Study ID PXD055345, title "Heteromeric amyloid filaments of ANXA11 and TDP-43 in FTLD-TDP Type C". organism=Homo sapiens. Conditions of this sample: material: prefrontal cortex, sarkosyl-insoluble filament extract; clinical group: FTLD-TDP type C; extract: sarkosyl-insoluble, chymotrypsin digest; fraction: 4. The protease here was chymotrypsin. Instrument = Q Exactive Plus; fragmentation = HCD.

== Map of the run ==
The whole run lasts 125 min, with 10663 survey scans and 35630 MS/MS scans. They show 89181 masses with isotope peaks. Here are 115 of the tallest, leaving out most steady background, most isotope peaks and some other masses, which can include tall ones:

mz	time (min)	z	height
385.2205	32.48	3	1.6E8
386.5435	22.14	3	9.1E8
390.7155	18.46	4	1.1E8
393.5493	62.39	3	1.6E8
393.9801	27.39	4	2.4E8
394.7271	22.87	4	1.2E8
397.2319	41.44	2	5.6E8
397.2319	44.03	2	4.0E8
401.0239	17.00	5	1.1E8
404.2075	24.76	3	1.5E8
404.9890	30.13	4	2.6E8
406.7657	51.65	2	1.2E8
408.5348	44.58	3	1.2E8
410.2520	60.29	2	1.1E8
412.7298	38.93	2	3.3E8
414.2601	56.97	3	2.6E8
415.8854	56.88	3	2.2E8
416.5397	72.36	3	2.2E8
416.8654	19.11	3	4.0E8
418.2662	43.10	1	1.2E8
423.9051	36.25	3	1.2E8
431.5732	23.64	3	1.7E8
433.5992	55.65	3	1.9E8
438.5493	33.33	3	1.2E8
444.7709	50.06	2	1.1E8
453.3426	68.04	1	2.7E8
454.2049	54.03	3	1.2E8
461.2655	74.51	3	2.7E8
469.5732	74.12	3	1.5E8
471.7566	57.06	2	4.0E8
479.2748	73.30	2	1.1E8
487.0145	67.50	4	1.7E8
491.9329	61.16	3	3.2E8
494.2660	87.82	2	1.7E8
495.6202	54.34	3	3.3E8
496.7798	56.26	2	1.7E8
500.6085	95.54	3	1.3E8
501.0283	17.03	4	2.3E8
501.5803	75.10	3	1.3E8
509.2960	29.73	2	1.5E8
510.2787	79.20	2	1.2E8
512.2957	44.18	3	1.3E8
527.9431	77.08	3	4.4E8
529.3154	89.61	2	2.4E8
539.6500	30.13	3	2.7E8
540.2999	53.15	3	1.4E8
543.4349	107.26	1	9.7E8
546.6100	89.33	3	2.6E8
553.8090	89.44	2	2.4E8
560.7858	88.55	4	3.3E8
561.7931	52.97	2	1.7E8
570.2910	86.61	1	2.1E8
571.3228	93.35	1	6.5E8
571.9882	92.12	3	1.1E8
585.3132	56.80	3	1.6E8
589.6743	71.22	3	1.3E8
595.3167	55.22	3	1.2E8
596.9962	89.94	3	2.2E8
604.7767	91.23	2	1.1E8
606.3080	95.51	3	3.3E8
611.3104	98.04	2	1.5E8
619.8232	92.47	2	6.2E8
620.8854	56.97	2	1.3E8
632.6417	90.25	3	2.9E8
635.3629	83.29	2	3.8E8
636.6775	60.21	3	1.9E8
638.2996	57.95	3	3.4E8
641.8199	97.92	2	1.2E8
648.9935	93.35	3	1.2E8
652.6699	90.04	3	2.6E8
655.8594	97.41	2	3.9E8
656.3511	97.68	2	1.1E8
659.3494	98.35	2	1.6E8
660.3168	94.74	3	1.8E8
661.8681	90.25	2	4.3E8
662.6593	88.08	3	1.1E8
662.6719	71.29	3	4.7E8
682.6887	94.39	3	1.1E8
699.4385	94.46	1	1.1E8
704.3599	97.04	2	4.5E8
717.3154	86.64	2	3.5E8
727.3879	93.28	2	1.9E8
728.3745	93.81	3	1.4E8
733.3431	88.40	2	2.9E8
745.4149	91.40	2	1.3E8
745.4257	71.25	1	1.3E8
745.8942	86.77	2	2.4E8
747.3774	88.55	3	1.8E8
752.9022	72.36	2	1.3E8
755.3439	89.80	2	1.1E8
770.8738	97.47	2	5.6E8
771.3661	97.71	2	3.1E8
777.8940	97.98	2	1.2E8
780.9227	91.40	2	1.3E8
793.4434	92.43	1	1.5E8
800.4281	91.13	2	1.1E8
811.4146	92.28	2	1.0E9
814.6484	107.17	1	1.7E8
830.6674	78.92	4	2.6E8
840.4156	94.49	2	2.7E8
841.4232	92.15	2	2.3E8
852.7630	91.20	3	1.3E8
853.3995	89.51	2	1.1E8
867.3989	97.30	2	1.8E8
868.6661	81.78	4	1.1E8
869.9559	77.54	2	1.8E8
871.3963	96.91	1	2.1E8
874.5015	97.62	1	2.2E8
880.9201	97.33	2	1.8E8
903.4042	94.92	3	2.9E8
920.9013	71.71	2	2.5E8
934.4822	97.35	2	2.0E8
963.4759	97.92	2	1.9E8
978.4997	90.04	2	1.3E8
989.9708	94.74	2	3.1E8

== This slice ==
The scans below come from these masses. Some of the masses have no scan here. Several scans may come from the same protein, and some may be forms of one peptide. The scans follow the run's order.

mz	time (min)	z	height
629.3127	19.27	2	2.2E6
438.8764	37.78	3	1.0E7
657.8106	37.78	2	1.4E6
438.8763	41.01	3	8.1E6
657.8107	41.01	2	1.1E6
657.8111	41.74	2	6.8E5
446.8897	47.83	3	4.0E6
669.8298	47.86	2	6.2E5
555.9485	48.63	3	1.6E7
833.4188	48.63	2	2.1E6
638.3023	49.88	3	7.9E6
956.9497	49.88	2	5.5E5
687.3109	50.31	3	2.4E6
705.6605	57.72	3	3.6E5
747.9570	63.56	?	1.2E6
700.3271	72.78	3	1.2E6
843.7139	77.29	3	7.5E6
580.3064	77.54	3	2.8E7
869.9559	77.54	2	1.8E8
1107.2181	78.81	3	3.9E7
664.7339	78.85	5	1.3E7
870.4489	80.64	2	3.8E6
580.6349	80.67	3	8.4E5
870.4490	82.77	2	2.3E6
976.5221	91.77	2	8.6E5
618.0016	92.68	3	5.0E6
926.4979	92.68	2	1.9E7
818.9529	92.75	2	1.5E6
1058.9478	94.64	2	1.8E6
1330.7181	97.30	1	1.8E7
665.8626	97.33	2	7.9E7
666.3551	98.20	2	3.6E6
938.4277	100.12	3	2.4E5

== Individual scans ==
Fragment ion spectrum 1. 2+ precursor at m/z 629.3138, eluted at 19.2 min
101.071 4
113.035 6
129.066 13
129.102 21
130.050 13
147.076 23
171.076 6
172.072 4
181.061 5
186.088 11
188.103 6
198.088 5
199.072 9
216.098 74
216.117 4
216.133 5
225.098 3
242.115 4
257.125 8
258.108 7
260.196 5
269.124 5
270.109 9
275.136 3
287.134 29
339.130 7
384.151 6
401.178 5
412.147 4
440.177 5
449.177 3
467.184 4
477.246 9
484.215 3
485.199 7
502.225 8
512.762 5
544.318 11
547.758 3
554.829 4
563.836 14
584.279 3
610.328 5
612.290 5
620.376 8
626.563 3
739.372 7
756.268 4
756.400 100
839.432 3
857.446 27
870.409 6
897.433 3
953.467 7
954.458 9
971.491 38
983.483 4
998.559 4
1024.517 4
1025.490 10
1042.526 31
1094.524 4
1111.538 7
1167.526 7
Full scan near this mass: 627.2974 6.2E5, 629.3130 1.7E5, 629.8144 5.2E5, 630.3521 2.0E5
Ion assignments: [(101.07, "immonium Q"), (129.07, "y1-H2O"), (130.05, "y1-NH3"), (147.08, "y1"), (186.09, "internal NA"), (188.10, "a2"), (198.09, "b2-H2O"), (199.07, "b2-NH3"), (216.10, "b2"), (257.13, "y2-H2O"), (258.11, "y2-NH3"), (269.12, "b3-H2O"), (270.11, "b3-NH3"), (275.14, "y2"), (287.13, "b3"), (384.15, "b4-NH3"), (401.18, "b4"), (477.25, "y8-H2O++"), (484.22, "b5-H2O"), (485.20, "b5-NH3"), (502.23, "b5"), (512.76, "y9-H2O++"), (544.32, "y4"), (610.33, "internal PDRLQ"), (739.37, "y6-NH3"), (756.40, "y6"), (839.43, "y7-H2O"), (857.45, "y7"), (870.41, "b8"), (954.46, "y8-NH3"), (971.49, "y8"), (983.48, "b9"), (1024.52, "y9-H2O"), (1042.53, "y9"), (1094.52, "b10-NH3"), (1111.54, "b10")]
Suggested sequence: TNANTPDRLQQ
Conf.: confident
Protein: Chymotrypsinogen A (P00766, Bos taurus), a common contaminant

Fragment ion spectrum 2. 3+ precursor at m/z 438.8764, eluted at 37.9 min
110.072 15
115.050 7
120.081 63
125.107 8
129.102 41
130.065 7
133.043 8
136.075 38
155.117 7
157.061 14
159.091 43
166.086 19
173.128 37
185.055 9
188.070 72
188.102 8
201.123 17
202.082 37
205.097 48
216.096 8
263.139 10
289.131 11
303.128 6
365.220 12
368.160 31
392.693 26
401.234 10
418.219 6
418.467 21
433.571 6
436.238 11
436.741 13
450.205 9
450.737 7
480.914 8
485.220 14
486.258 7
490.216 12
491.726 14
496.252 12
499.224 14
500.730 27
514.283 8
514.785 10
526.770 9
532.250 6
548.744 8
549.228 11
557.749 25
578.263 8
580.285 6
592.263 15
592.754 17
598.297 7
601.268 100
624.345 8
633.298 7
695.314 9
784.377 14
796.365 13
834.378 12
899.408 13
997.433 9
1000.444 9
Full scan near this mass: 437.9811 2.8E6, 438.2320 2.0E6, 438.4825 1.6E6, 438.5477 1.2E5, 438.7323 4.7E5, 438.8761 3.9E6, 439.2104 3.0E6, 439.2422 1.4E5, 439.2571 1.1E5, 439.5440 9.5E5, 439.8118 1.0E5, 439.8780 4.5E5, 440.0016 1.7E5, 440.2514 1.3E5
Ion assignments: [(133.04, "immonium C(cam)"), (136.08, "immonium Y"), (159.09, "immonium W"), (173.13, "a2"), (188.10, "internal NT-CO"), (201.12, "b2"), (202.08, "internal SN"), (205.10, "y1"), (216.10, "internal NT"), (289.13, "internal C[+57.0215]K"), (303.13, "internal SNT"), (368.16, "y2"), (392.69, "y5++"), (450.21, "y6++"), (491.73, "y7-H2O++"), (496.25, "y3"), (500.73, "y7++"), (532.25, "internal N[+0.9840]C[+57.0215]KK"), (548.74, "y8-H2O++"), (557.75, "y8++"), (580.29, "internal C[+57.0215]KKY"), (592.26, "y9-H2O++"), (592.75, "y9-NH3++"), (601.27, "y9++"), (624.35, "y4"), (784.38, "y5"), (899.41, "y6"), (1000.44, "y7")]
Suggested sequence: LSNTN[+0.9840]C[+57.0215]KKYW
Conf.: confident
Protein: Chymotrypsinogen A (P00766, Bos taurus), a common contaminant

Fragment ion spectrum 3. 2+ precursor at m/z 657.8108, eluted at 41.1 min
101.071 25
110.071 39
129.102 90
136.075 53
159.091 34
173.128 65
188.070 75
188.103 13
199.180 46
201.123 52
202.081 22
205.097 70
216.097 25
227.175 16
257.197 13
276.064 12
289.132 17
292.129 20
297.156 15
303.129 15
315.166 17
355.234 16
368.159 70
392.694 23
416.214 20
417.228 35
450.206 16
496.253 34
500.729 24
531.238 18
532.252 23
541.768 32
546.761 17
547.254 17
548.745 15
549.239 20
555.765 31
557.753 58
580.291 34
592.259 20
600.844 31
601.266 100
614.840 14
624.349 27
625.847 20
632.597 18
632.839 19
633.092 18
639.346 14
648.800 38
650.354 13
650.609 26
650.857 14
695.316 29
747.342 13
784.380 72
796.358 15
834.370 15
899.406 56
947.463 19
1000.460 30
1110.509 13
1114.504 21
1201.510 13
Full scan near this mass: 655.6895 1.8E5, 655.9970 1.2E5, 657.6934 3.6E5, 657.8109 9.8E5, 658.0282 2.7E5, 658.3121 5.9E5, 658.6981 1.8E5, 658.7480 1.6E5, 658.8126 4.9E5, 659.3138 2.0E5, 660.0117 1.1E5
The same neutral mass as scan 2, in a different charge state, but 3 min later. Shared peaks include that scan's y5, y5++, y6, y6++, y7, y7++, y8++ and y9++.
Ion assignments: [(136.08, "immonium Y"), (159.09, "immonium W"), (173.13, "a2"), (188.10, "internal NT-CO"), (201.12, "b2"), (202.08, "internal SN"), (205.10, "y1"), (216.10, "internal NT"), (257.20, "internal KK"), (276.06, "internal N[+0.9840]C[+57.0215]"), (289.13, "internal C[+57.0215]K"), (297.16, "b3-H2O"), (303.13, "internal SNT"), (315.17, "b3"), (368.16, "y2"), (392.69, "y5++"), (416.21, "b4"), (417.23, "internal C[+57.0215]KK"), (450.21, "y6++"), (496.25, "y3"), (500.73, "y7++"), (531.24, "b5"), (532.25, "internal N[+0.9840]C[+57.0215]KK"), (546.76, "b9-H2O++"), (547.25, "b9-NH3++"), (548.75, "y8-H2O++"), (549.24, "y8-NH3++"), (555.77, "b9++"), (557.75, "y8++"), (580.29, "internal C[+57.0215]KKY"), (592.26, "y9-H2O++"), (601.27, "y9++"), (624.35, "y4"), (648.80, "parent-H2O++"), (784.38, "y5"), (899.41, "y6"), (947.46, "b8"), (1000.46, "y7"), (1114.50, "y8")]
Suggested sequence: LSNTN[+0.9840]C[+57.0215]KKYW
Conf.: confident
Protein: Chymotrypsinogen A (P00766, Bos taurus), a common contaminant

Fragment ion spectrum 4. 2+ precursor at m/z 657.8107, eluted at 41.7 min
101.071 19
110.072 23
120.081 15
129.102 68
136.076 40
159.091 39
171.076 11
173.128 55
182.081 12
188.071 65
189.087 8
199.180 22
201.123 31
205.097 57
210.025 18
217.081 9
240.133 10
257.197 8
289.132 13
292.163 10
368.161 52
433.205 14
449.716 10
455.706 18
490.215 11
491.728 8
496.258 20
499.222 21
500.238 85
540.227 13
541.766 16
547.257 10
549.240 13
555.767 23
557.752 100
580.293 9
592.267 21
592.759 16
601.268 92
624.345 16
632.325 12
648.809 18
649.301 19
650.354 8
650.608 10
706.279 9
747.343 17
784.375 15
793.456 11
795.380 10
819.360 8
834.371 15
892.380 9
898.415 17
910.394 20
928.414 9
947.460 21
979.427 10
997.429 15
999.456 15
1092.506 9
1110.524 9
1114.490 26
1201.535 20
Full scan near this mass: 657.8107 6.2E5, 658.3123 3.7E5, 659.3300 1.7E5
The same precursor as scan 3. A modification may sit on another residue here, which would move the fragments between the two sites. The peaks in common include scan 3's y1, y2, y3, y4, y5, y8, y8++ and y9++.
Ion assignments: [(136.08, "immonium Y"), (159.09, "immonium W"), (173.13, "a2"), (189.09, "internal N[+0.9840]T-CO"), (201.12, "b2"), (205.10, "y1"), (217.08, "internal N[+0.9840]T"), (257.20, "internal KK"), (289.13, "internal C[+57.0215]K"), (292.16, "internal KY"), (368.16, "y2"), (449.72, "y6++"), (491.73, "y7-NH3++"), (496.26, "y3"), (500.24, "y7++"), (547.26, "b9-NH3++"), (549.24, "y8-NH3++"), (555.77, "b9++"), (557.75, "y8++"), (580.29, "internal C[+57.0215]KKY"), (592.27, "y9-H2O++"), (592.76, "y9-NH3++"), (601.27, "y9++"), (624.35, "y4"), (648.81, "parent-H2O++"), (649.30, "parent-NH3++"), (784.38, "y5"), (819.36, "b7"), (898.42, "y6"), (947.46, "b8"), (999.46, "y7"), (1092.51, "b9-H2O"), (1110.52, "b9"), (1114.49, "y8"), (1201.54, "y9")]
Suggested sequence: LSN[+0.9840]TNC[+57.0215]KKYW
Conf.: confident
Protein: Chymotrypsinogen A (P00766, Bos taurus), a common contaminant

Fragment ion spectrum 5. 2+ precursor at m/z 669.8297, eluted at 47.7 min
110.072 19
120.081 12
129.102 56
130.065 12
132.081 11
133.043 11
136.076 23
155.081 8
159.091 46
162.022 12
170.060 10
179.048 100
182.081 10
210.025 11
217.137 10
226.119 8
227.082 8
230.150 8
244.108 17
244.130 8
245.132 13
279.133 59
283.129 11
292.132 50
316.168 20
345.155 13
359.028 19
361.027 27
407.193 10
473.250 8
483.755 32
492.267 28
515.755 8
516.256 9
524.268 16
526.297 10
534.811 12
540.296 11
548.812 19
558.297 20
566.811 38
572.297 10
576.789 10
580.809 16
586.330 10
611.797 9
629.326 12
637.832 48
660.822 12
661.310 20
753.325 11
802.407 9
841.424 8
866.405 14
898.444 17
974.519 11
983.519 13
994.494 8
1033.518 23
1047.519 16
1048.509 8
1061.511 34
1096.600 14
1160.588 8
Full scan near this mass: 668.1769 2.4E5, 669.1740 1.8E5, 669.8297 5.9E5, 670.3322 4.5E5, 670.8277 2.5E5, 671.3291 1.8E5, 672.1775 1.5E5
Ion assignments: [(133.04, "immonium C(cam)"), (159.09, "immonium W"), (179.05, "y1"), (244.11, "b2"), (292.13, "y2"), (345.16, "b3"), (473.25, "b4"), (515.76, "b9-NH3++"), (516.26, "b9-NH3++ isotope"), (524.27, "b9++"), (572.30, "b10-NH3++"), (576.79, "y10++"), (580.81, "b10++"), (586.33, "b5"), (637.83, "parent-CH4SO++"), (660.82, "parent-H2O++"), (661.31, "parent-NH3++"), (753.33, "y6"), (802.41, "y7-CH4SO"), (866.41, "y7"), (994.49, "y8"), (1047.52, "b9")]
Suggested sequence: WGTKIKDAM[+15.9949]IC[+57.0215]
Conf.: confident
Protein: Chymotrypsinogen A (P00766, Bos taurus), a common contaminant

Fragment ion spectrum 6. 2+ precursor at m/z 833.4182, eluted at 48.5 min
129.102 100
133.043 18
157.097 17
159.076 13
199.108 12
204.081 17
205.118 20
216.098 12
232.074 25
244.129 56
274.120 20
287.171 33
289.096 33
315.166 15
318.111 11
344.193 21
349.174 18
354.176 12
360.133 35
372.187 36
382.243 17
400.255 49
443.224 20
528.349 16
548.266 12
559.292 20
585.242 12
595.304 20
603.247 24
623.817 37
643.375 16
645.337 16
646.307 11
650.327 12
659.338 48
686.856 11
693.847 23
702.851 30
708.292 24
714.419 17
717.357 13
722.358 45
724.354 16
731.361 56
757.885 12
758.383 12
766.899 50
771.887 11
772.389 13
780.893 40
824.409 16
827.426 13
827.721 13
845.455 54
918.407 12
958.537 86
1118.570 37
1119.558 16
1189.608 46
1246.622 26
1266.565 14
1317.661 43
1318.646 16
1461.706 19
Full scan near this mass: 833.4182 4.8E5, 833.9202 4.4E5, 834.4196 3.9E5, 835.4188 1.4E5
Ion assignments: [(129.10, "internal GV-CO"), (133.04, "immonium C(cam)"), (157.10, "internal GV"), (159.08, "b2"), (204.08, "internal C[+57.0215]A-CO"), (205.12, "y2"), (216.10, "internal GAS"), (232.07, "internal C[+57.0215]A"), (244.13, "y3-H2O"), (274.12, "internal IC[+57.0215]"), (287.17, "b3"), (289.10, "internal C[+57.0215]AG"), (315.17, "internal KDA"), (318.11, "internal DAM"), (349.17, "y4"), (360.13, "internal C[+57.0215]AGA"), (382.24, "b4-H2O"), (400.26, "b4"), (528.35, "b5"), (548.27, "y7"), (595.30, "b11++"), (623.82, "b12++"), (643.38, "b6"), (650.33, "b13-H2O++"), (659.34, "b13++"), (693.85, "b14-H2O++"), (702.85, "b14++"), (708.29, "y8"), (714.42, "b7"), (722.36, "b15-H2O++"), (731.36, "b15++"), (771.89, "b16-H2O++"), (772.39, "b16-NH3++"), (780.89, "b16++"), (824.41, "parent-H2O++"), (845.46, "b8"), (958.54, "b9"), (1118.57, "b10"), (1189.61, "b11"), (1246.62, "b12"), (1266.57, "y13"), (1317.66, "b13"), (1461.71, "b15")]
Suggested sequence: GTKIKDAMIC[+57.0215]AGASGVS
Conf.: confident
Protein: Chymotrypsinogen A (P00766, Bos taurus), a common contaminant

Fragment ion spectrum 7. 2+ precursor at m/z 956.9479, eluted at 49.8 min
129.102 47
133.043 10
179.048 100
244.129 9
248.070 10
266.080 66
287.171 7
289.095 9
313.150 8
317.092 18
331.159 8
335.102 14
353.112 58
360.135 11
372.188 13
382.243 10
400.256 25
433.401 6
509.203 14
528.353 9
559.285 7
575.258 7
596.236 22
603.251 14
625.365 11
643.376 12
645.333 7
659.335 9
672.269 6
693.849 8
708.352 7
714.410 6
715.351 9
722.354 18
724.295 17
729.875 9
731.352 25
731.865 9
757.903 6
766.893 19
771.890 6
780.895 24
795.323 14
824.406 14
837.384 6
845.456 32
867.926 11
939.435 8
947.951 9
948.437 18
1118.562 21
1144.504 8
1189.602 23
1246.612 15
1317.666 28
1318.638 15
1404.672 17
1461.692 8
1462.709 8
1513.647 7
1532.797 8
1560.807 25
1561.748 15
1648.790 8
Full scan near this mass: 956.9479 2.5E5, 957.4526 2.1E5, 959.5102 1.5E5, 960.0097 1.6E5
Compared with scan 6, this peptide measures about 247.06 Da heavier. Recurring here: scan 6's b10, b11, b12, b13, b13++, b15, b15++ and b16++. Moved by the same mass: that scan's y4 to 596.24 (y6 here), y7 to 795.32 (y9 here), y13 to 1513.65 (y15 here).
Ion assignments: [(133.04, "immonium C(cam)"), (179.05, "y1"), (244.13, "internal KD"), (248.07, "y2-H2O"), (266.08, "y2"), (287.17, "b3"), (289.10, "internal C[+57.0215]AG"), (331.16, "internal SGVS"), (335.10, "y3-H2O"), (353.11, "y3"), (360.14, "internal C[+57.0215]AGA"), (382.24, "b4-H2O"), (400.26, "b4"), (509.20, "y5"), (528.35, "b5"), (596.24, "y6"), (625.37, "b6-H2O"), (643.38, "b6"), (659.34, "b13++"), (693.85, "b14-H2O++"), (714.41, "b7"), (722.35, "b15-H2O++"), (724.30, "y8"), (731.35, "b15++"), (771.89, "b16-H2O++"), (780.90, "b16++"), (795.32, "y9"), (824.41, "b17++"), (845.46, "b8"), (867.93, "b18++"), (947.95, "parent-H2O++"), (948.44, "parent-NH3++"), (1118.56, "b10"), (1189.60, "b11"), (1246.61, "b12"), (1317.67, "b13"), (1404.67, "b14"), (1461.69, "b15"), (1513.65, "y15"), (1532.80, "a16"), (1560.81, "b16")]
Suggested sequence: GTKIKDAMIC[+57.0215]AGASGVSSC[+57.0215]
Conf.: confident
Protein: Chymotrypsinogen A (P00766, Bos taurus), a common contaminant

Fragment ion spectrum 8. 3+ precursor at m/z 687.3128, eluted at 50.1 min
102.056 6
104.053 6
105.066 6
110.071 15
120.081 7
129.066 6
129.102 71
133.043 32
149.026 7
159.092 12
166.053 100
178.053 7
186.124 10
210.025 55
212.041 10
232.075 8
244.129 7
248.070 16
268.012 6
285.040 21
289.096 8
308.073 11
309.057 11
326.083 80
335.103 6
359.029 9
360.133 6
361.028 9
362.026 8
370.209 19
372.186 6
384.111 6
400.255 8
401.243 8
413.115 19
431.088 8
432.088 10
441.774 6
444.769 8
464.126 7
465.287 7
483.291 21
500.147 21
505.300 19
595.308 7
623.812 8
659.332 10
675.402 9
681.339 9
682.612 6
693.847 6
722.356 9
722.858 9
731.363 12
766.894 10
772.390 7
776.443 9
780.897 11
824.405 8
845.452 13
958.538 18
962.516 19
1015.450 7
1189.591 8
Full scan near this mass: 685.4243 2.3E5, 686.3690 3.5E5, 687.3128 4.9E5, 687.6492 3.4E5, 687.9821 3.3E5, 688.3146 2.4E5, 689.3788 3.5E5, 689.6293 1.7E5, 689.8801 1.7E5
Relative to scan 7, this peptide measures about 147.04 Da heavier. Recurring here: scan 7's b4, b8, b13++, b15++, b16++ and b17++. Shifted by that mass: that scan's y1 to 326.08 (y2 here), y2 to 413.12 (y3 here), y3 to 500.15 (y4 here).
Ion assignments: [(102.06, "y1-CH4SO"), (104.05, "immonium M"), (133.04, "immonium C(cam)"), (166.05, "y1"), (244.13, "internal SGV"), (289.10, "internal C[+57.0215]AG"), (308.07, "y2-H2O"), (326.08, "y2"), (335.10, "internal SSC[+57.0215]"), (360.13, "internal C[+57.0215]AGA"), (400.26, "b4"), (413.12, "y3"), (500.15, "y4"), (595.31, "b11++"), (623.81, "b12++"), (659.33, "b13++"), (693.85, "b14-H2O++"), (722.36, "b15-H2O++"), (722.86, "b15-H2O++ isotope"), (731.36, "b15++"), (772.39, "b16-NH3++"), (780.90, "b16++"), (824.41, "b17++"), (845.45, "b8"), (958.54, "b9")]
Suggested sequence: GTKIKDAMIC[+57.0215]AGASGVSSC[+57.0215]M[+15.9949]
Conf.: confident
Protein: Chymotrypsinogen A (P00766, Bos taurus), a common contaminant

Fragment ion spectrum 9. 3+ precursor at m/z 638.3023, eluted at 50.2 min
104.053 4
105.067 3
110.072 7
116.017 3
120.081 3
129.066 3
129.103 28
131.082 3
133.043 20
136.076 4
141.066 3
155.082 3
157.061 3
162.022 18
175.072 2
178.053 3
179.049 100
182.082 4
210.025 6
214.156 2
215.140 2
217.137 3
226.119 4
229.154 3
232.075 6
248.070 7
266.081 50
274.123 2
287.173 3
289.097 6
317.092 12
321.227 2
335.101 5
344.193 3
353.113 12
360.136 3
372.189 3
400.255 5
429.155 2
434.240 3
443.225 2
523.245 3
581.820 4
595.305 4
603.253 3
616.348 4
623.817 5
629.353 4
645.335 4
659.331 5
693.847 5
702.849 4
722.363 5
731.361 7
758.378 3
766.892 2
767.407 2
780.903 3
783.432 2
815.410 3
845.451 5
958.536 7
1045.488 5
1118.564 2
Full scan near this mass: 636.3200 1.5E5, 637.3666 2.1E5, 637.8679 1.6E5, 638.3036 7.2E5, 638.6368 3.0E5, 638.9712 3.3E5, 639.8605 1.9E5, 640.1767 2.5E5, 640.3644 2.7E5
Same neutral mass as scan 7, in a different charge state and at about the same time. Shared peaks include scan 7's b8, b10, b13++, b15++, b16++, y1, y2 and y3.
Ion assignments: [(104.05, "immonium M"), (129.07, "internal AG"), (131.08, "a2"), (133.04, "immonium C(cam)"), (141.07, "b2-H2O"), (157.06, "internal SS-H2O"), (175.07, "internal SS"), (179.05, "y1"), (232.08, "internal C[+57.0215]A"), (248.07, "y2-H2O"), (266.08, "y2"), (274.12, "internal IC[+57.0215]"), (287.17, "b3"), (289.10, "internal C[+57.0215]AG"), (335.10, "y3-H2O"), (353.11, "y3"), (400.26, "b4"), (595.31, "b11++"), (623.82, "b12++"), (659.33, "b13++"), (693.85, "b14-H2O++"), (702.85, "b14++"), (722.36, "b15-H2O++"), (731.36, "b15++"), (780.90, "b16++"), (815.41, "b17-H2O++"), (845.45, "b8"), (958.54, "b9"), (1118.56, "b10")]
Suggested sequence: GTKIKDAMIC[+57.0215]AGASGVSSC[+57.0215]
Conf.: confident
Protein: Chymotrypsinogen A (P00766, Bos taurus), a common contaminant

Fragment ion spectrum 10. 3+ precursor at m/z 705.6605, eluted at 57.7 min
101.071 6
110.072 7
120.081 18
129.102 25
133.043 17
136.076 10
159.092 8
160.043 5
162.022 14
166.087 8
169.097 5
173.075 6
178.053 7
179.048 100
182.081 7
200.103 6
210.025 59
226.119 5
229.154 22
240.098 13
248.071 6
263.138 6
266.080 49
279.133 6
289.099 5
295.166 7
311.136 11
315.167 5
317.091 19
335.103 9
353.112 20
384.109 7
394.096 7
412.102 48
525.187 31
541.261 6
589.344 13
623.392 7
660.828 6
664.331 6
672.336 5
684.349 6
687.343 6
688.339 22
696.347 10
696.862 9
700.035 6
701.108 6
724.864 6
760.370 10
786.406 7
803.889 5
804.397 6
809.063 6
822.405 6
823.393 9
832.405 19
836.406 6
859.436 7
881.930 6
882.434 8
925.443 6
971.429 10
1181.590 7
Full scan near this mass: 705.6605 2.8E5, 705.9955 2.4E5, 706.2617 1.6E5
Relative to scan 9, this peptide measures about 202.07 Da heavier. Recurring here: that scan's y1, y2 and y3. Shifted by that mass, divided by the ion's charge: that scan's b11++ to 696.35 (b12++ here), b12++ to 724.86 (b13++ here), b13++ to 760.37 (b14++ here), b14++ to 803.89 (b15++ here), b15++ to 832.41 (b16++ here).
Ion assignments: [(133.04, "immonium C(cam)"), (159.09, "immonium W"), (179.05, "y1"), (200.10, "internal AGA"), (248.07, "y2-H2O"), (266.08, "y2"), (289.10, "internal C[+57.0215]AG"), (315.17, "internal KDA"), (335.10, "y3-H2O"), (353.11, "y3"), (660.83, "b11++"), (687.34, "b12-H2O++"), (696.35, "b12++"), (724.86, "b13++"), (760.37, "b14++"), (803.89, "b15++"), (804.40, "b15++ isotope"), (823.39, "b16-H2O++"), (832.41, "b16++"), (881.93, "b17++"), (882.43, "b17++ isotope"), (925.44, "b18++")]
Suggested sequence: WGTKIKDAM[+15.9949]IC[+57.0215]AGASGVSSC[+57.0215]
Conf.: probable
Protein: Chymotrypsinogen A (P00766, Bos taurus), a common contaminant

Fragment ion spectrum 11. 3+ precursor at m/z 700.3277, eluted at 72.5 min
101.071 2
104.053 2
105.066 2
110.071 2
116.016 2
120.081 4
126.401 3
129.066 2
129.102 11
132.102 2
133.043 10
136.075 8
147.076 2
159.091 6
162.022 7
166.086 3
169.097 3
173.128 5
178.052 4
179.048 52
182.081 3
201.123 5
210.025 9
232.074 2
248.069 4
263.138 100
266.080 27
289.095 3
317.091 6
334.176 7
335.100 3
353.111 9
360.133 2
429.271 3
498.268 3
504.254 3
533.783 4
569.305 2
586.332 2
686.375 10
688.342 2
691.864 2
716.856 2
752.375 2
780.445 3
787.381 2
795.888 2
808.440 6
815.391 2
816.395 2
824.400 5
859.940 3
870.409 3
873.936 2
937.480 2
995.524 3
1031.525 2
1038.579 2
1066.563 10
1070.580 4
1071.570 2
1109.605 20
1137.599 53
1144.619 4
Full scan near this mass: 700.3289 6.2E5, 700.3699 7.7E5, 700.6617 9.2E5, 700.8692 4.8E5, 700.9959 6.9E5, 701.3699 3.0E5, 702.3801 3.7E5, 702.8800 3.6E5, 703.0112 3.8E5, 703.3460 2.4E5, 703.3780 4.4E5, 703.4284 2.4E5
Relative to scan 10, this peptide measures about 16.00 Da lighter. Shared peaks include that scan's y1, y2 and y3. Moved by the same mass, divided by the ion's charge: scan 10's b12++ to 688.34, b13++ to 716.86, b14++ to 752.38, b15++ to 795.89, b16++ to 824.40.
Ion assignments: [(104.05, "immonium M"), (133.04, "immonium C(cam)"), (159.09, "immonium W"), (179.05, "y1"), (248.07, "y2-H2O"), (266.08, "y2"), (289.10, "internal C[+57.0215]AG"), (335.10, "y3-H2O"), (353.11, "y3"), (360.13, "internal C[+57.0215]AGA"), (569.31, "b5-NH3"), (586.33, "b5"), (688.34, "b12++"), (716.86, "b13++"), (752.38, "b14++"), (787.38, "b15-NH3++"), (795.89, "b15++"), (815.39, "b16-H2O++"), (824.40, "b16++"), (873.94, "b17++"), (1031.53, "b9"), (1144.62, "b10")]
Suggested sequence: WGTKIKDAMIC[+57.0215]AGASGVSSC[+57.0215]
Conf.: confident
Protein: Chymotrypsinogen A (P00766, Bos taurus), a common contaminant

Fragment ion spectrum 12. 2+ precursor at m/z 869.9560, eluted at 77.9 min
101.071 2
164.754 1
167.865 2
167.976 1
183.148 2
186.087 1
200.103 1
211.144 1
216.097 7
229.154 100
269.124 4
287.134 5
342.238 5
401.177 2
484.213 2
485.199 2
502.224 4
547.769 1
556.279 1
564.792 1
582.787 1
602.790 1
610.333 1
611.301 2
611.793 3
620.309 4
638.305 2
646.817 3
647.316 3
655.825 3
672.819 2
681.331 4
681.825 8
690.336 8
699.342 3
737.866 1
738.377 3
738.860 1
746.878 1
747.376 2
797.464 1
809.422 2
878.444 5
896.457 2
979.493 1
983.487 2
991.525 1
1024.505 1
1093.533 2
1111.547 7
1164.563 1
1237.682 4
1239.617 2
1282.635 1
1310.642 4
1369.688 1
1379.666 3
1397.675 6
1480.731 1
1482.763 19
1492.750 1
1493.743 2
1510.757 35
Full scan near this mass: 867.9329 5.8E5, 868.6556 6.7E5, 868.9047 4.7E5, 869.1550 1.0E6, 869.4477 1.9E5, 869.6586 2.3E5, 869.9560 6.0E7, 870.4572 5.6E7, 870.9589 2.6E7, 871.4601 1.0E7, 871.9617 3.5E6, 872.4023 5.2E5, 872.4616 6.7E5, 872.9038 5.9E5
Relative to scan 1, the neutral mass is about 481.28 Da heavier. The peaks in common include that scan's b2, b3, b4, b5, b9 and b10. Shifted by that mass: scan 1's y6 to 1237.68 (y11 here).
Ion assignments: [(101.07, "immonium Q"), (186.09, "internal NA"), (200.10, "internal QA"), (211.14, "y2-H2O"), (216.10, "b2"), (229.15, "y2"), (269.12, "b3-H2O"), (287.13, "b3"), (342.24, "y3"), (401.18, "b4"), (484.21, "b5-H2O"), (485.20, "b5-NH3"), (502.22, "b5"), (547.77, "b10-NH3++"), (556.28, "b10++"), (610.33, "internal PDRLQ"), (611.30, "b11-H2O++"), (611.79, "b11-NH3++"), (620.31, "b11++"), (646.82, "b12-H2O++"), (647.32, "b12-NH3++"), (655.83, "b12++"), (690.34, "b13-H2O++"), (699.34, "b13++"), (746.88, "b14-H2O++"), (747.38, "b14-NH3++"), (983.49, "b9"), (1093.53, "b10-H2O"), (1111.55, "b10"), (1237.68, "y11"), (1310.64, "b12"), (1369.69, "a13"), (1379.67, "b13-H2O"), (1397.68, "b13"), (1482.76, "a14"), (1492.75, "b14-H2O"), (1493.74, "b14-NH3"), (1510.76, "b14")]
Suggested sequence: TNANTPDRLQQASLPL
Conf.: confident
Protein: Chymotrypsinogen A (P00766, Bos taurus), a common contaminant

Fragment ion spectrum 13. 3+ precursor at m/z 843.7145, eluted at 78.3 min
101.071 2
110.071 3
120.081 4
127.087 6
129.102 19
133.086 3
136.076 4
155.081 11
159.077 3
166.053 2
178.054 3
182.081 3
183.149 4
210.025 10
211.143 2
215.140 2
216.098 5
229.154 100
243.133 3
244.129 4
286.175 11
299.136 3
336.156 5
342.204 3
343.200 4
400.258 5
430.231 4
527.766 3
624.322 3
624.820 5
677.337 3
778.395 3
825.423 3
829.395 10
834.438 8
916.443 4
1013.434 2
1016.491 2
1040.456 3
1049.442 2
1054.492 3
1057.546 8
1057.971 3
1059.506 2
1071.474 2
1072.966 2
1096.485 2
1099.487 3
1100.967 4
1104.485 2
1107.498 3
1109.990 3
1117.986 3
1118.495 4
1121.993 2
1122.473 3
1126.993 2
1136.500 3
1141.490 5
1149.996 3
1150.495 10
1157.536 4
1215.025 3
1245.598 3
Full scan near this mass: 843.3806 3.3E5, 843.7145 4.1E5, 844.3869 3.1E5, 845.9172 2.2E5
Ion assignments: [(159.08, "b2"), (211.14, "y2-H2O"), (216.10, "internal GAS"), (229.15, "y2"), (244.13, "internal SGV"), (286.18, "y3"), (299.14, "internal SGGP"), (343.20, "y4"), (400.26, "b4"), (430.23, "y5"), (1121.99, "y24++"), (1122.47, "b24++")]
Suggested sequence: GTKIKDAM[+15.9949]ICAGASGVSSCMGDSGGPL
Conf.: possible
Alternatives: GTKIKDAMICAGASGVSSCM[+15.9949]GDSGGPL - possible
Positional isomers that this scan does not fully resolve.
Protein: Chymotrypsinogen A (P00766, Bos taurus), a common contaminant

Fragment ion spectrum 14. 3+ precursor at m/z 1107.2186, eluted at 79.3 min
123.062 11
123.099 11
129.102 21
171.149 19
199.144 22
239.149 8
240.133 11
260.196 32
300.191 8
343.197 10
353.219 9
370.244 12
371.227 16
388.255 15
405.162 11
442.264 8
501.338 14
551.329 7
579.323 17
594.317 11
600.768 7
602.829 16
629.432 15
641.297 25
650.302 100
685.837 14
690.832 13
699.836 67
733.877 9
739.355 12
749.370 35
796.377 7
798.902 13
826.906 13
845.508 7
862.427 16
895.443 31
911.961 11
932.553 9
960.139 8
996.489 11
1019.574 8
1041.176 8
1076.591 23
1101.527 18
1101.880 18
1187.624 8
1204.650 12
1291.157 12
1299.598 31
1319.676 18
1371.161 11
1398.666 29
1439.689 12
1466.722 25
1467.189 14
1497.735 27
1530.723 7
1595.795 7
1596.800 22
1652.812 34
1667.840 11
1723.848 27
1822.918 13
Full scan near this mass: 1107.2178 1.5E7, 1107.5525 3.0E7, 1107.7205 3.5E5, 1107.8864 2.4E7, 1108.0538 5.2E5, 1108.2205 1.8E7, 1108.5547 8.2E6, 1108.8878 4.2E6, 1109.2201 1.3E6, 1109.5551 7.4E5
Ion assignments: [(171.15, "a2"), (199.14, "b2"), (260.20, "y2"), (300.19, "b3"), (343.20, "internal VTAA"), (353.22, "b4-H2O"), (370.24, "y3-H2O"), (371.23, "b4"), (388.26, "y3"), (405.16, "internal TTSD"), (442.26, "b5"), (501.34, "y4"), (551.33, "a6"), (579.32, "b6"), (594.32, "y11-NH3++"), (602.83, "y11++"), (629.43, "y5"), (641.30, "b13-H2O++"), (650.30, "b13++"), (690.83, "b14-H2O++"), (699.84, "b14++"), (733.88, "y13++"), (739.36, "b7"), (749.37, "b15++"), (796.38, "b8"), (798.90, "b16++"), (826.91, "y15++"), (845.51, "y7"), (862.43, "y16++"), (895.44, "b9"), (911.96, "y17++"), (996.49, "b10"), (1019.57, "y9"), (1041.18, "y30+++"), (1076.59, "y10"), (1187.62, "y11-NH3"), (1204.65, "y11"), (1291.16, "y25++"), (1299.60, "b13"), (1319.68, "y12"), (1371.16, "y26++"), (1398.67, "b14"), (1439.69, "y27++"), (1497.74, "b15"), (1530.72, "b30++"), (1595.80, "y14"), (1596.80, "b16"), (1652.81, "y15"), (1667.84, "b17"), (1723.85, "y16"), (1822.92, "y17")]
Suggested sequence: VVTAAHC[+57.0215]GVTTSDVVVAGEFDQGSSSEKIQKL
Conf.: confident
Protein: Chymotrypsinogen A (P00766, Bos taurus), a common contaminant

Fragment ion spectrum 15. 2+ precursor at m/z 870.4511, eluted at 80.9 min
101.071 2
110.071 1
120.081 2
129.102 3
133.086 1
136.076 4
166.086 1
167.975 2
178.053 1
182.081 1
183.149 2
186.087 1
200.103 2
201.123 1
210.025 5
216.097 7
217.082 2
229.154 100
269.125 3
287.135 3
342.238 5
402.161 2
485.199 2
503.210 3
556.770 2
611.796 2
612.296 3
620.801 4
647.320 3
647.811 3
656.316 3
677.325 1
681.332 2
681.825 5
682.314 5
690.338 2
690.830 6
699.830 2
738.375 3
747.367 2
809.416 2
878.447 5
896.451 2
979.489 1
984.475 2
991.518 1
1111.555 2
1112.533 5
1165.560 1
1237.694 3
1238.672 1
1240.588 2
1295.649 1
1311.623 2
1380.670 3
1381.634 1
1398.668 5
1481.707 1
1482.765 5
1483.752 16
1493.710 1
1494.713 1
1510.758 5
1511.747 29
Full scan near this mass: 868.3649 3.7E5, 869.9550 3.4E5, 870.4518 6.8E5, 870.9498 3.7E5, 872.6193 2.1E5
Compared with scan 12, this peptide measures about 0.99 Da heavier. Recurring here: scan 12's b2, b3, y2, y3 and y11. Shifted by that mass, divided by the ion's charge: that scan's b4 to 402.16, b5 to 503.21, b9 to 984.48, b10 to 1112.53, b10++ to 556.77.
Ion assignments: [(101.07, "immonium Q"), (186.09, "internal NA"), (200.10, "internal QA"), (201.12, "internal SL"), (216.10, "b2"), (217.08, "internal N[+0.9840]T"), (229.15, "y2"), (269.13, "b3-H2O"), (287.14, "b3"), (342.24, "y3"), (402.16, "b4"), (485.20, "b5-H2O"), (503.21, "b5"), (556.77, "b10++"), (611.80, "b11-H2O++"), (612.30, "b11-H2O++ isotope"), (620.80, "b11++"), (647.81, "b12-NH3++"), (656.32, "b12++"), (690.83, "b13-H2O++"), (699.83, "b13++"), (747.37, "b14-H2O++"), (984.48, "b9"), (1112.53, "b10"), (1237.69, "y11"), (1240.59, "b11"), (1311.62, "b12"), (1381.63, "b13-NH3"), (1398.67, "b13"), (1483.75, "a14"), (1494.71, "b14-NH3"), (1511.75, "b14")]
Suggested sequence: TNAN[+0.9840]TPDRLQQASLPL
Conf.: confident
Protein: Chymotrypsinogen A (P00766, Bos taurus), a common contaminant

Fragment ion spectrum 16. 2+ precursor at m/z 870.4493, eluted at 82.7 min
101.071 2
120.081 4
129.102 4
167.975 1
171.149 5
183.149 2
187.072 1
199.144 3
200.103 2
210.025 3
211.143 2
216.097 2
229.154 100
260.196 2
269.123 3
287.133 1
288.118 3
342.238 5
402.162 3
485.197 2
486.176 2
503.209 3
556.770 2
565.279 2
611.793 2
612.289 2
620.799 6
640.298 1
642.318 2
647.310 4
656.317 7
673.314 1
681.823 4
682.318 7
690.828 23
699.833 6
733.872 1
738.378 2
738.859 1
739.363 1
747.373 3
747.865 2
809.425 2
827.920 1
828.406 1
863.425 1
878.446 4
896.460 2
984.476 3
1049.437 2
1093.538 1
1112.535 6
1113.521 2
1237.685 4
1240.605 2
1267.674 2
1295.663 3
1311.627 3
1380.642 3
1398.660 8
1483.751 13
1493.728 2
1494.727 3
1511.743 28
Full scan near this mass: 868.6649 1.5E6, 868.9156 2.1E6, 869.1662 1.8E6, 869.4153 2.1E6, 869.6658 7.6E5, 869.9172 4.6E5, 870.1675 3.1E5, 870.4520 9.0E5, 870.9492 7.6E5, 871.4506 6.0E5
The same precursor as scan 15, but 2 min later. Shared peaks include that scan's b12, b12++, b13, b13++, b14, y2, y3 and y11.
Ion assignments: [(101.07, "immonium Q"), (187.07, "internal AN[+0.9840]"), (200.10, "internal QA"), (211.14, "y2-H2O"), (216.10, "b2"), (229.15, "y2"), (269.12, "b3-H2O"), (287.13, "b3"), (288.12, "internal AN[+0.9840]T"), (342.24, "y3"), (402.16, "b4"), (485.20, "b5-H2O"), (503.21, "b5"), (556.77, "b10++"), (611.79, "b11-H2O++"), (612.29, "b11-NH3++"), (620.80, "b11++"), (647.31, "b12-H2O++"), (656.32, "b12++"), (690.83, "b13-H2O++"), (699.83, "b13++"), (747.37, "b14-H2O++"), (747.87, "b14-NH3++"), (984.48, "b9"), (1112.54, "b10"), (1237.69, "y11"), (1311.63, "b12"), (1380.64, "b13-H2O"), (1398.66, "b13"), (1483.75, "a14"), (1493.73, "b14-H2O"), (1494.73, "b14-NH3"), (1511.74, "b14")]
Suggested sequence: TNAN[+0.9840]TPDRLQQASLPL
Conf.: probable
Protein: Chymotrypsinogen A (P00766, Bos taurus), a common contaminant

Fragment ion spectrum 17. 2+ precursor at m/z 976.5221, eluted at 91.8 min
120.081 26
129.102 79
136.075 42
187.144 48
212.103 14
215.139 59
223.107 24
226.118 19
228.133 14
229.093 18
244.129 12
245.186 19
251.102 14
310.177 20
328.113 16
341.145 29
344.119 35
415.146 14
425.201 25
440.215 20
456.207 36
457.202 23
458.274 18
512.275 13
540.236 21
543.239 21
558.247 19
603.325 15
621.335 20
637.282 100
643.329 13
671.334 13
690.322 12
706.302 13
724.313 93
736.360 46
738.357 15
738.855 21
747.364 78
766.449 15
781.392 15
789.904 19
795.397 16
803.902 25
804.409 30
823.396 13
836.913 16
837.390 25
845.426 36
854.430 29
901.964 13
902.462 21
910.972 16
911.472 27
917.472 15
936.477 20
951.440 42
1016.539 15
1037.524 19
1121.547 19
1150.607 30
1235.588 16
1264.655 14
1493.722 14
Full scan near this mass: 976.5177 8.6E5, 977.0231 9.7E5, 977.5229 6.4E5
Ion assignments: [(136.08, "immonium Y"), (226.12, "b2-NH3"), (245.19, "y2"), (344.12, "internal NND"), (457.20, "internal INND"), (458.27, "b4"), (603.33, "b5-H2O"), (621.34, "b5"), (736.36, "b6"), (738.36, "b13-H2O++"), (738.86, "b13-NH3++"), (747.36, "b13++"), (795.40, "b14-NH3++"), (803.90, "b14++"), (804.41, "b14++ isotope"), (823.40, "b7"), (845.43, "b15-H2O++"), (854.43, "b15++"), (901.96, "b16-H2O++"), (902.46, "b16-NH3++"), (910.97, "b16++"), (911.47, "b16++ isotope"), (936.48, "b8"), (1037.52, "b9"), (1150.61, "b10"), (1264.66, "b11"), (1493.72, "b13")]
Suggested sequence: KNSKYN[+0.9840]SLTINNDITLL
Conf.: confident
Protein: Chymotrypsinogen A (P00766, Bos taurus), a common contaminant

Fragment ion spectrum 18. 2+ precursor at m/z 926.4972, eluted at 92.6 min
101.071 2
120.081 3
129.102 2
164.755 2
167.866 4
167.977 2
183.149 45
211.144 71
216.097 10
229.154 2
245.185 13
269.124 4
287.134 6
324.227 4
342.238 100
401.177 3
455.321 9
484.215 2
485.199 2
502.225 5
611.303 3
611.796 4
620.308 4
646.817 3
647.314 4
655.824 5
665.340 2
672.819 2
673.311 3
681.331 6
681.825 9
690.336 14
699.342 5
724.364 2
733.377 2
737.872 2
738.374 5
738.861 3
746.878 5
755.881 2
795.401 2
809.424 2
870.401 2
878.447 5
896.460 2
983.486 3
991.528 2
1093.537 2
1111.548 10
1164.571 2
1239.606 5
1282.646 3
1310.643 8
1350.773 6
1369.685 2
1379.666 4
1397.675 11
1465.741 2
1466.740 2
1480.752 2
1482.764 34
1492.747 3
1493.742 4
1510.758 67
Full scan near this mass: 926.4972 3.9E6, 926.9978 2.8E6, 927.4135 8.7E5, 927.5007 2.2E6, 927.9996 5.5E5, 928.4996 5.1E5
Compared with scan 12, this peptide measures about 113.08 Da heavier. Shared peaks include scan 12's b9, b10, b11++, b12, b12++, b13, b13++ and b14. Moved by the same mass: scan 12's y2 to 342.24 (y3 here), y3 to 455.32 (y4 here), y11 to 1350.77 (y12 here).
Ion assignments: [(101.07, "immonium Q"), (183.15, "internal LP-CO"), (211.14, "internal LP"), (216.10, "b2"), (245.19, "y2"), (269.12, "b3-H2O"), (287.13, "b3"), (324.23, "y3-H2O"), (342.24, "y3"), (401.18, "b4"), (455.32, "y4"), (484.22, "b5-H2O"), (485.20, "b5-NH3"), (502.23, "b5"), (611.30, "b11-H2O++"), (611.80, "b11-NH3++"), (620.31, "b11++"), (646.82, "b12-H2O++"), (647.31, "b12-NH3++"), (655.82, "b12++"), (690.34, "b13-H2O++"), (699.34, "b13++"), (746.88, "b14-H2O++"), (755.88, "b14++"), (795.40, "b15-H2O++"), (870.40, "b8"), (983.49, "b9"), (1093.54, "b10-H2O"), (1111.55, "b10"), (1239.61, "b11"), (1282.65, "a12"), (1310.64, "b12"), (1350.77, "y12"), (1369.69, "a13"), (1379.67, "b13-H2O"), (1397.68, "b13"), (1482.76, "a14"), (1492.75, "b14-H2O"), (1493.74, "b14-NH3"), (1510.76, "b14")]
Suggested sequence: TNANTPDRLQQASLPLL
Conf.: confident
Protein: Chymotrypsinogen A (P00766, Bos taurus), a common contaminant

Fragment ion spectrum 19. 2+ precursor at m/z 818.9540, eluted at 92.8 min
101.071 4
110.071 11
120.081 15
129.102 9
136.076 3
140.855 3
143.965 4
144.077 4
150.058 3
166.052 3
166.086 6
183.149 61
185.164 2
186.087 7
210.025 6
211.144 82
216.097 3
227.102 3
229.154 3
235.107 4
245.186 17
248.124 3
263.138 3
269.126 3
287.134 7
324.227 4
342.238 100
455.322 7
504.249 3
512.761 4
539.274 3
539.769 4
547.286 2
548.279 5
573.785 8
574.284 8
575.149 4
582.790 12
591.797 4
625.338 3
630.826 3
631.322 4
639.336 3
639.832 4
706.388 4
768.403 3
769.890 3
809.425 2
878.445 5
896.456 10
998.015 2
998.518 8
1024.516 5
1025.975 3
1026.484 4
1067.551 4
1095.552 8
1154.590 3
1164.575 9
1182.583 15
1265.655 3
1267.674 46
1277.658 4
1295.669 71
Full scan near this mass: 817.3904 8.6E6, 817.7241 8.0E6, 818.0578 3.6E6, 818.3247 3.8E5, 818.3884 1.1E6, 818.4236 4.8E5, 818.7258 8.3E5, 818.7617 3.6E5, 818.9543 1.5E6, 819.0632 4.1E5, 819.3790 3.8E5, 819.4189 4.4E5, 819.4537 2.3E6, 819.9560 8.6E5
Compared with scan 18, this peptide measures about 215.09 Da lighter. Recurring here: that scan's y2, y3 and y4. Moved by the same mass: that scan's b4 to 186.09 (b2 here), b5 to 287.13 (b3 here), b9 to 768.40 (b7 here), b10 to 896.46 (b8 here), b11 to 1024.52 (b9 here).
Ion assignments: [(101.07, "immonium Q"), (183.15, "internal LP-CO"), (186.09, "b2"), (211.14, "internal LP"), (216.10, "internal NT"), (245.19, "y2"), (269.13, "b3-H2O"), (287.13, "b3"), (324.23, "y3-H2O"), (342.24, "y3"), (455.32, "y4"), (504.25, "b9-NH3++"), (512.76, "b9++"), (539.27, "b10-H2O++"), (539.77, "b10-NH3++"), (548.28, "b10++"), (582.79, "b11-H2O++"), (591.80, "b11++"), (639.34, "b12-H2O++"), (639.83, "b12-H2O++ isotope"), (768.40, "b7"), (878.45, "b8-H2O"), (896.46, "b8"), (1024.52, "b9"), (1067.55, "a10"), (1095.55, "b10"), (1154.59, "a11"), (1164.58, "b11-H2O"), (1182.58, "b11"), (1267.67, "a12"), (1277.66, "b12-H2O"), (1295.67, "b12")]
Suggested sequence: ANTPDRLQQASLPLL
Conf.: confident
Protein: Chymotrypsinogen A (P00766, Bos taurus), a common contaminant

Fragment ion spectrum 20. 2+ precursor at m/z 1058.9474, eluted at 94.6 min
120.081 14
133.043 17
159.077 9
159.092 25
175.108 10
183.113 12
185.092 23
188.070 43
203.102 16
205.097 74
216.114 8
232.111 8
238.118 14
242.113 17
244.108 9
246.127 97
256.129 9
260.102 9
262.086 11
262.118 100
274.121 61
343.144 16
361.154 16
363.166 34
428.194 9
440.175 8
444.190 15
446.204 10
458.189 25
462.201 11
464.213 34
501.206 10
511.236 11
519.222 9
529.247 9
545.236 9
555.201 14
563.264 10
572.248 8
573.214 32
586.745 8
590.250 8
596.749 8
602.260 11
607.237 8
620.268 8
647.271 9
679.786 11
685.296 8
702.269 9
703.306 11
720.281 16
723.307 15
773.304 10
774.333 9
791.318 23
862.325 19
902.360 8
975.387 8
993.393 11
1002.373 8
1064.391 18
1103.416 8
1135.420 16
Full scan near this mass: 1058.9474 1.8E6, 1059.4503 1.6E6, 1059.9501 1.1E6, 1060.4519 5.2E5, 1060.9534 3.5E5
Ion assignments: [(120.08, "immonium F"), (133.04, "a1"), (159.08, "internal SA"), (159.09, "immonium W"), (175.11, "internal TT-CO"), (185.09, "internal PS"), (203.10, "internal TT"), (205.10, "y1"), (238.12, "internal PSA-H2O"), (244.11, "y2-H2O"), (246.13, "a2"), (256.13, "internal PSA"), (262.09, "internal TC[+57.0215]"), (262.12, "y2"), (274.12, "b2"), (343.14, "internal TC[+57.0215]V-H2O"), (361.15, "internal TC[+57.0215]V"), (363.17, "y3"), (446.20, "y4-H2O"), (458.19, "internal PSASD"), (462.20, "internal TTC[+57.0215]V"), (464.21, "y4"), (511.24, "b5-H2O"), (529.25, "b5"), (573.21, "internal PSASDD"), (723.31, "y6"), (975.39, "b9-H2O"), (993.39, "b9")]
Suggested sequence: C[+57.0215]LPSASDDFAAGTTC[+57.0215]VTTGW
Conf.: probable
Protein: Chymotrypsinogen A (P00766, Bos taurus), a common contaminant

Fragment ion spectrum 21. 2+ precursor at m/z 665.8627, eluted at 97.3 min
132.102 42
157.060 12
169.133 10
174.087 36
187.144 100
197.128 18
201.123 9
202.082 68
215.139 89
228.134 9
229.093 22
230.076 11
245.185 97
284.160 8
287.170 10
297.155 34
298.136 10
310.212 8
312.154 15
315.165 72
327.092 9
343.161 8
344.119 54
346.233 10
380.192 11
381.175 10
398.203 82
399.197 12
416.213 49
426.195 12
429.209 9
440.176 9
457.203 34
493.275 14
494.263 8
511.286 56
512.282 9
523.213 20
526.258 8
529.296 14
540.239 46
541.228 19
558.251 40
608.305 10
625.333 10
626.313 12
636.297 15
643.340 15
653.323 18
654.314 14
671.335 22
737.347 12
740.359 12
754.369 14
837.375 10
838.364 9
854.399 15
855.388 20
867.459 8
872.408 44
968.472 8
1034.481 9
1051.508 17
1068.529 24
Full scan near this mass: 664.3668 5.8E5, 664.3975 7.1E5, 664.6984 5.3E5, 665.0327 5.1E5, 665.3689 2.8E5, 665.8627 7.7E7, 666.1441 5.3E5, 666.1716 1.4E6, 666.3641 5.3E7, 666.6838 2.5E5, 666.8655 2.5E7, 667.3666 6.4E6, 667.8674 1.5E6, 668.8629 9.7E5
Compared with scan 17, the neutral mass is about 621.32 Da lighter. Shared peaks include scan 17's y2. Shifted by that mass: scan 17's b7 to 202.08 (b2 here), b8 to 315.17 (b3 here), b9 to 416.21 (b4 here), b10 to 529.30 (b5 here), b11 to 643.34 (b6 here).
Ion assignments: [(132.10, "y1"), (174.09, "a2"), (187.14, "internal LT-CO"), (197.13, "internal LT-H2O"), (201.12, "internal SL"), (202.08, "b2"), (215.14, "internal LT"), (228.13, "internal IN"), (229.09, "internal NN"), (230.08, "internal ND"), (245.19, "y2"), (287.17, "a3"), (297.16, "b3-H2O"), (298.14, "b3-NH3"), (315.17, "b3"), (343.16, "internal NDI"), (344.12, "internal NND"), (346.23, "y3"), (398.20, "b4-H2O"), (416.21, "b4"), (457.20, "internal INND"), (511.29, "b5-H2O"), (529.30, "b5"), (625.33, "b6-H2O"), (626.31, "b6-NH3"), (643.34, "b6"), (740.36, "b7-NH3"), (854.40, "b8-H2O"), (855.39, "b8-NH3"), (872.41, "b8"), (968.47, "b9-NH3"), (1068.53, "b10-H2O")]
Suggested sequence: NSLTINNDITLL
Conf.: confident
Protein: Chymotrypsinogen A (P00766, Bos taurus), a common contaminant

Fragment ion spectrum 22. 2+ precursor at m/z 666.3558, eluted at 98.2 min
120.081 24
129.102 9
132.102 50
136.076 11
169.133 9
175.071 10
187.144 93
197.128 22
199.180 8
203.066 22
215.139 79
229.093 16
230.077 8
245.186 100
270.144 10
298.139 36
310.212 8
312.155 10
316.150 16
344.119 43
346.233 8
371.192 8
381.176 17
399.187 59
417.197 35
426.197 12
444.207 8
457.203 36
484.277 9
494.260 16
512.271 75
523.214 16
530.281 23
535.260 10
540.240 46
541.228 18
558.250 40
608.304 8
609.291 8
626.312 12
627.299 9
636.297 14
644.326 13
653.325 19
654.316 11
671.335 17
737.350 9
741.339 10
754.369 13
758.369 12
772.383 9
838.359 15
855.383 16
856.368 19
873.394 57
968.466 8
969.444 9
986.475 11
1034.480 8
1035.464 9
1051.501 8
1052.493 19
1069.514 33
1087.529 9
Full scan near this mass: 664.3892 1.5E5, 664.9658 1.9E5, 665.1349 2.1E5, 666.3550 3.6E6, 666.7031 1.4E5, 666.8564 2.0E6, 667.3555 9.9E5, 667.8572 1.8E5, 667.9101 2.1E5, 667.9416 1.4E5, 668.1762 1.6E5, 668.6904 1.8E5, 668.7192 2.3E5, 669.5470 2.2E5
Relative to scan 21, this peptide measures about 0.99 Da heavier. The peaks in common include scan 21's y1, y2 and y3. Moved by the same mass: that scan's b2 to 203.07, b3 to 316.15, b4 to 417.20, b5 to 530.28, b6 to 644.33.
Ion assignments: [(132.10, "y1"), (175.07, "a2"), (187.14, "internal LT-CO"), (197.13, "internal LT-H2O"), (203.07, "b2"), (215.14, "internal LT"), (229.09, "internal NN"), (230.08, "internal ND"), (245.19, "y2"), (298.14, "b3-H2O"), (316.15, "b3"), (344.12, "internal NND"), (346.23, "y3"), (399.19, "b4-H2O"), (417.20, "b4"), (444.21, "internal NDIT"), (457.20, "internal INND"), (512.27, "b5-H2O"), (530.28, "b5"), (626.31, "b6-H2O"), (627.30, "b6-NH3"), (644.33, "b6"), (741.34, "b7-NH3"), (758.37, "b7"), (855.38, "b8-H2O"), (856.37, "b8-NH3"), (873.39, "b8"), (968.47, "b9-H2O"), (969.44, "b9-NH3"), (986.48, "b9"), (1069.51, "b10-H2O"), (1087.53, "b10")]
Suggested sequence: N[+0.9840]SLTINNDITLL
Conf.: confident
Protein: Chymotrypsinogen A (P00766, Bos taurus), a common contaminant

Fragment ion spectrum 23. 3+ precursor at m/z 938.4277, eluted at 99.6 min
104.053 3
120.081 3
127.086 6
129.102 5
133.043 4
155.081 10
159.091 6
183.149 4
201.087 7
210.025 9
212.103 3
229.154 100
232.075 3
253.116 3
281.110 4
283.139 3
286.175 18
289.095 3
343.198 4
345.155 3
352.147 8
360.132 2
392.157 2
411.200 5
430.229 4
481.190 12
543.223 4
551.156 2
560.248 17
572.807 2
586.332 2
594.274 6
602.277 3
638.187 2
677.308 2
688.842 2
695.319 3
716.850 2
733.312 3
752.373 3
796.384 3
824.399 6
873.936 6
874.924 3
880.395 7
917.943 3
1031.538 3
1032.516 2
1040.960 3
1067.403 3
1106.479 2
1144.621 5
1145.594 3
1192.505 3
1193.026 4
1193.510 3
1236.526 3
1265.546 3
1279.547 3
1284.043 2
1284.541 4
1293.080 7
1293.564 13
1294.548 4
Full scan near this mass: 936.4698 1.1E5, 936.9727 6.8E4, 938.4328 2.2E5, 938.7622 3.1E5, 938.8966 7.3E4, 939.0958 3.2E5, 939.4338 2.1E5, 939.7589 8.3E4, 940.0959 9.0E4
Relative to scan 11, this peptide measures about 714.30 Da heavier. Recurring here: that scan's b5, b9, b10, b13++, b14++, b16++ and b17++. Shifted by that mass: that scan's y3 to 1067.40 (y11 here).
Ion assignments: [(104.05, "immonium M"), (127.09, "internal GP-CO"), (133.04, "immonium C(cam)"), (155.08, "internal GP"), (159.09, "immonium W"), (212.10, "internal GGP"), (229.15, "y2"), (232.08, "internal C[+57.0215]A"), (286.18, "y3"), (289.10, "internal C[+57.0215]AG"), (343.20, "y4"), (345.16, "b3"), (360.13, "internal C[+57.0215]AGA"), (430.23, "y5"), (572.81, "b10++"), (586.33, "b5"), (602.28, "y7"), (716.85, "b13++"), (733.31, "y8"), (752.37, "b14++"), (824.40, "b16++"), (873.94, "b17++"), (1031.54, "b9"), (1067.40, "y11"), (1144.62, "b10"), (1192.51, "b23++"), (1284.04, "b26-H2O++"), (1284.54, "b26-NH3++"), (1293.08, "b26++")]
Suggested sequence: WGTKIKDAMIC[+57.0215]AGASGVSSC[+57.0215]MGDSGGPL
Conf.: confident
Protein: Chymotrypsinogen A (P00766, Bos taurus), a common contaminant

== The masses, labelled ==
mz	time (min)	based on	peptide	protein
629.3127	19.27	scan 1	TNANTPDRLQQ	Chymotrypsinogen A (P00766) of Bos taurus, a contaminant
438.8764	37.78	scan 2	LSNTN[+0.9840]C[+57.0215]KKYW	Chymotrypsinogen A (P00766) of Bos taurus, a contaminant
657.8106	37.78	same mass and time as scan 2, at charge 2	LSNTN[+0.9840]C[+57.0215]KKYW	Chymotrypsinogen A (P00766) of Bos taurus, a contaminant
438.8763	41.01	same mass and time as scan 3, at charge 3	LSNTN[+0.9840]C[+57.0215]KKYW	Chymotrypsinogen A (P00766) of Bos taurus, a contaminant
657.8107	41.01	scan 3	LSNTN[+0.9840]C[+57.0215]KKYW	Chymotrypsinogen A (P00766) of Bos taurus, a contaminant
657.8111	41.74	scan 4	LSN[+0.9840]TNC[+57.0215]KKYW	Chymotrypsinogen A (P00766) of Bos taurus, a contaminant
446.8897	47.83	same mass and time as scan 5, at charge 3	WGTKIKDAM[+15.9949]IC[+57.0215]	Chymotrypsinogen A (P00766) of Bos taurus, a contaminant
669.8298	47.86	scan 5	WGTKIKDAM[+15.9949]IC[+57.0215]	Chymotrypsinogen A (P00766) of Bos taurus, a contaminant
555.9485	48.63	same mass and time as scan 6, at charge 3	GTKIKDAMIC[+57.0215]AGASGVS	Chymotrypsinogen A (P00766) of Bos taurus, a contaminant
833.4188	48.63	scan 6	GTKIKDAMIC[+57.0215]AGASGVS	Chymotrypsinogen A (P00766) of Bos taurus, a contaminant
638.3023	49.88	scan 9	GTKIKDAMIC[+57.0215]AGASGVSSC[+57.0215]	Chymotrypsinogen A (P00766) of Bos taurus, a contaminant
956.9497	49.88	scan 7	GTKIKDAMIC[+57.0215]AGASGVSSC[+57.0215]	Chymotrypsinogen A (P00766) of Bos taurus, a contaminant
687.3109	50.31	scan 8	GTKIKDAMIC[+57.0215]AGASGVSSC[+57.0215]M[+15.9949]	Chymotrypsinogen A (P00766) of Bos taurus, a contaminant
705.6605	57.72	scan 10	WGTKIKDAM[+15.9949]IC[+57.0215]AGASGVSSC[+57.0215]	Chymotrypsinogen A (P00766) of Bos taurus, a contaminant
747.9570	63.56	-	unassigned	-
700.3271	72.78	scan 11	WGTKIKDAMIC[+57.0215]AGASGVSSC[+57.0215]	Chymotrypsinogen A (P00766) of Bos taurus, a contaminant
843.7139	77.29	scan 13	GTKIKDAM[+15.9949]ICAGASGVSSCMGDSGGPL (site uncertain)	Chymotrypsinogen A (P00766) of Bos taurus, a contaminant
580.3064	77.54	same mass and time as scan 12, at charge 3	TNANTPDRLQQASLPL	Chymotrypsinogen A (P00766) of Bos taurus, a contaminant
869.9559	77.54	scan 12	TNANTPDRLQQASLPL	Chymotrypsinogen A (P00766) of Bos taurus, a contaminant
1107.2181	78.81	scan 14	VVTAAHC[+57.0215]GVTTSDVVVAGEFDQGSSSEKIQKL	Chymotrypsinogen A (P00766) of Bos taurus, a contaminant
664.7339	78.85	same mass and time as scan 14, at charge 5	VVTAAHC[+57.0215]GVTTSDVVVAGEFDQGSSSEKIQKL	Chymotrypsinogen A (P00766) of Bos taurus, a contaminant
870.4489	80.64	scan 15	TNAN[+0.9840]TPDRLQQASLPL	Chymotrypsinogen A (P00766) of Bos taurus, a contaminant
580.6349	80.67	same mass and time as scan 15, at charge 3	TNAN[+0.9840]TPDRLQQASLPL	Chymotrypsinogen A (P00766) of Bos taurus, a contaminant
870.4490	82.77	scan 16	TNAN[+0.9840]TPDRLQQASLPL	Chymotrypsinogen A (P00766) of Bos taurus, a contaminant
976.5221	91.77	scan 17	KNSKYN[+0.9840]SLTINNDITLL	Chymotrypsinogen A (P00766) of Bos taurus, a contaminant
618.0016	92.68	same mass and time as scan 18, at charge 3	TNANTPDRLQQASLPLL	Chymotrypsinogen A (P00766) of Bos taurus, a contaminant
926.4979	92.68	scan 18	TNANTPDRLQQASLPLL	Chymotrypsinogen A (P00766) of Bos taurus, a contaminant
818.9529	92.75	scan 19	ANTPDRLQQASLPLL	Chymotrypsinogen A (P00766) of Bos taurus, a contaminant
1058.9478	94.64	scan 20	C[+57.0215]LPSASDDFAAGTTC[+57.0215]VTTGW	Chymotrypsinogen A (P00766) of Bos taurus, a contaminant
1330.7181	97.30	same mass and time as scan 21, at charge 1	NSLTINNDITLL	Chymotrypsinogen A (P00766) of Bos taurus, a contaminant
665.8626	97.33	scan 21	NSLTINNDITLL	Chymotrypsinogen A (P00766) of Bos taurus, a contaminant
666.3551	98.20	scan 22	N[+0.9840]SLTINNDITLL	Chymotrypsinogen A (P00766) of Bos taurus, a contaminant
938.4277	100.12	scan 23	WGTKIKDAMIC[+57.0215]AGASGVSSC[+57.0215]MGDSGGPL	Chymotrypsinogen A (P00766) of Bos taurus, a contaminant

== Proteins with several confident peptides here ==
- Scans 1, 2, 3, 4, 5, 6, 7, 8, 9, 10, 11, 12, 13, 14, 15, 16, 17, 18, 19, 20, 21, 22 and 23: 16 peptides of Chymotrypsinogen A (P00766, Bos taurus), a common contaminant. These scans cover residues 52-83, 90-106, 122-141 and 147-199 of its 245 residues.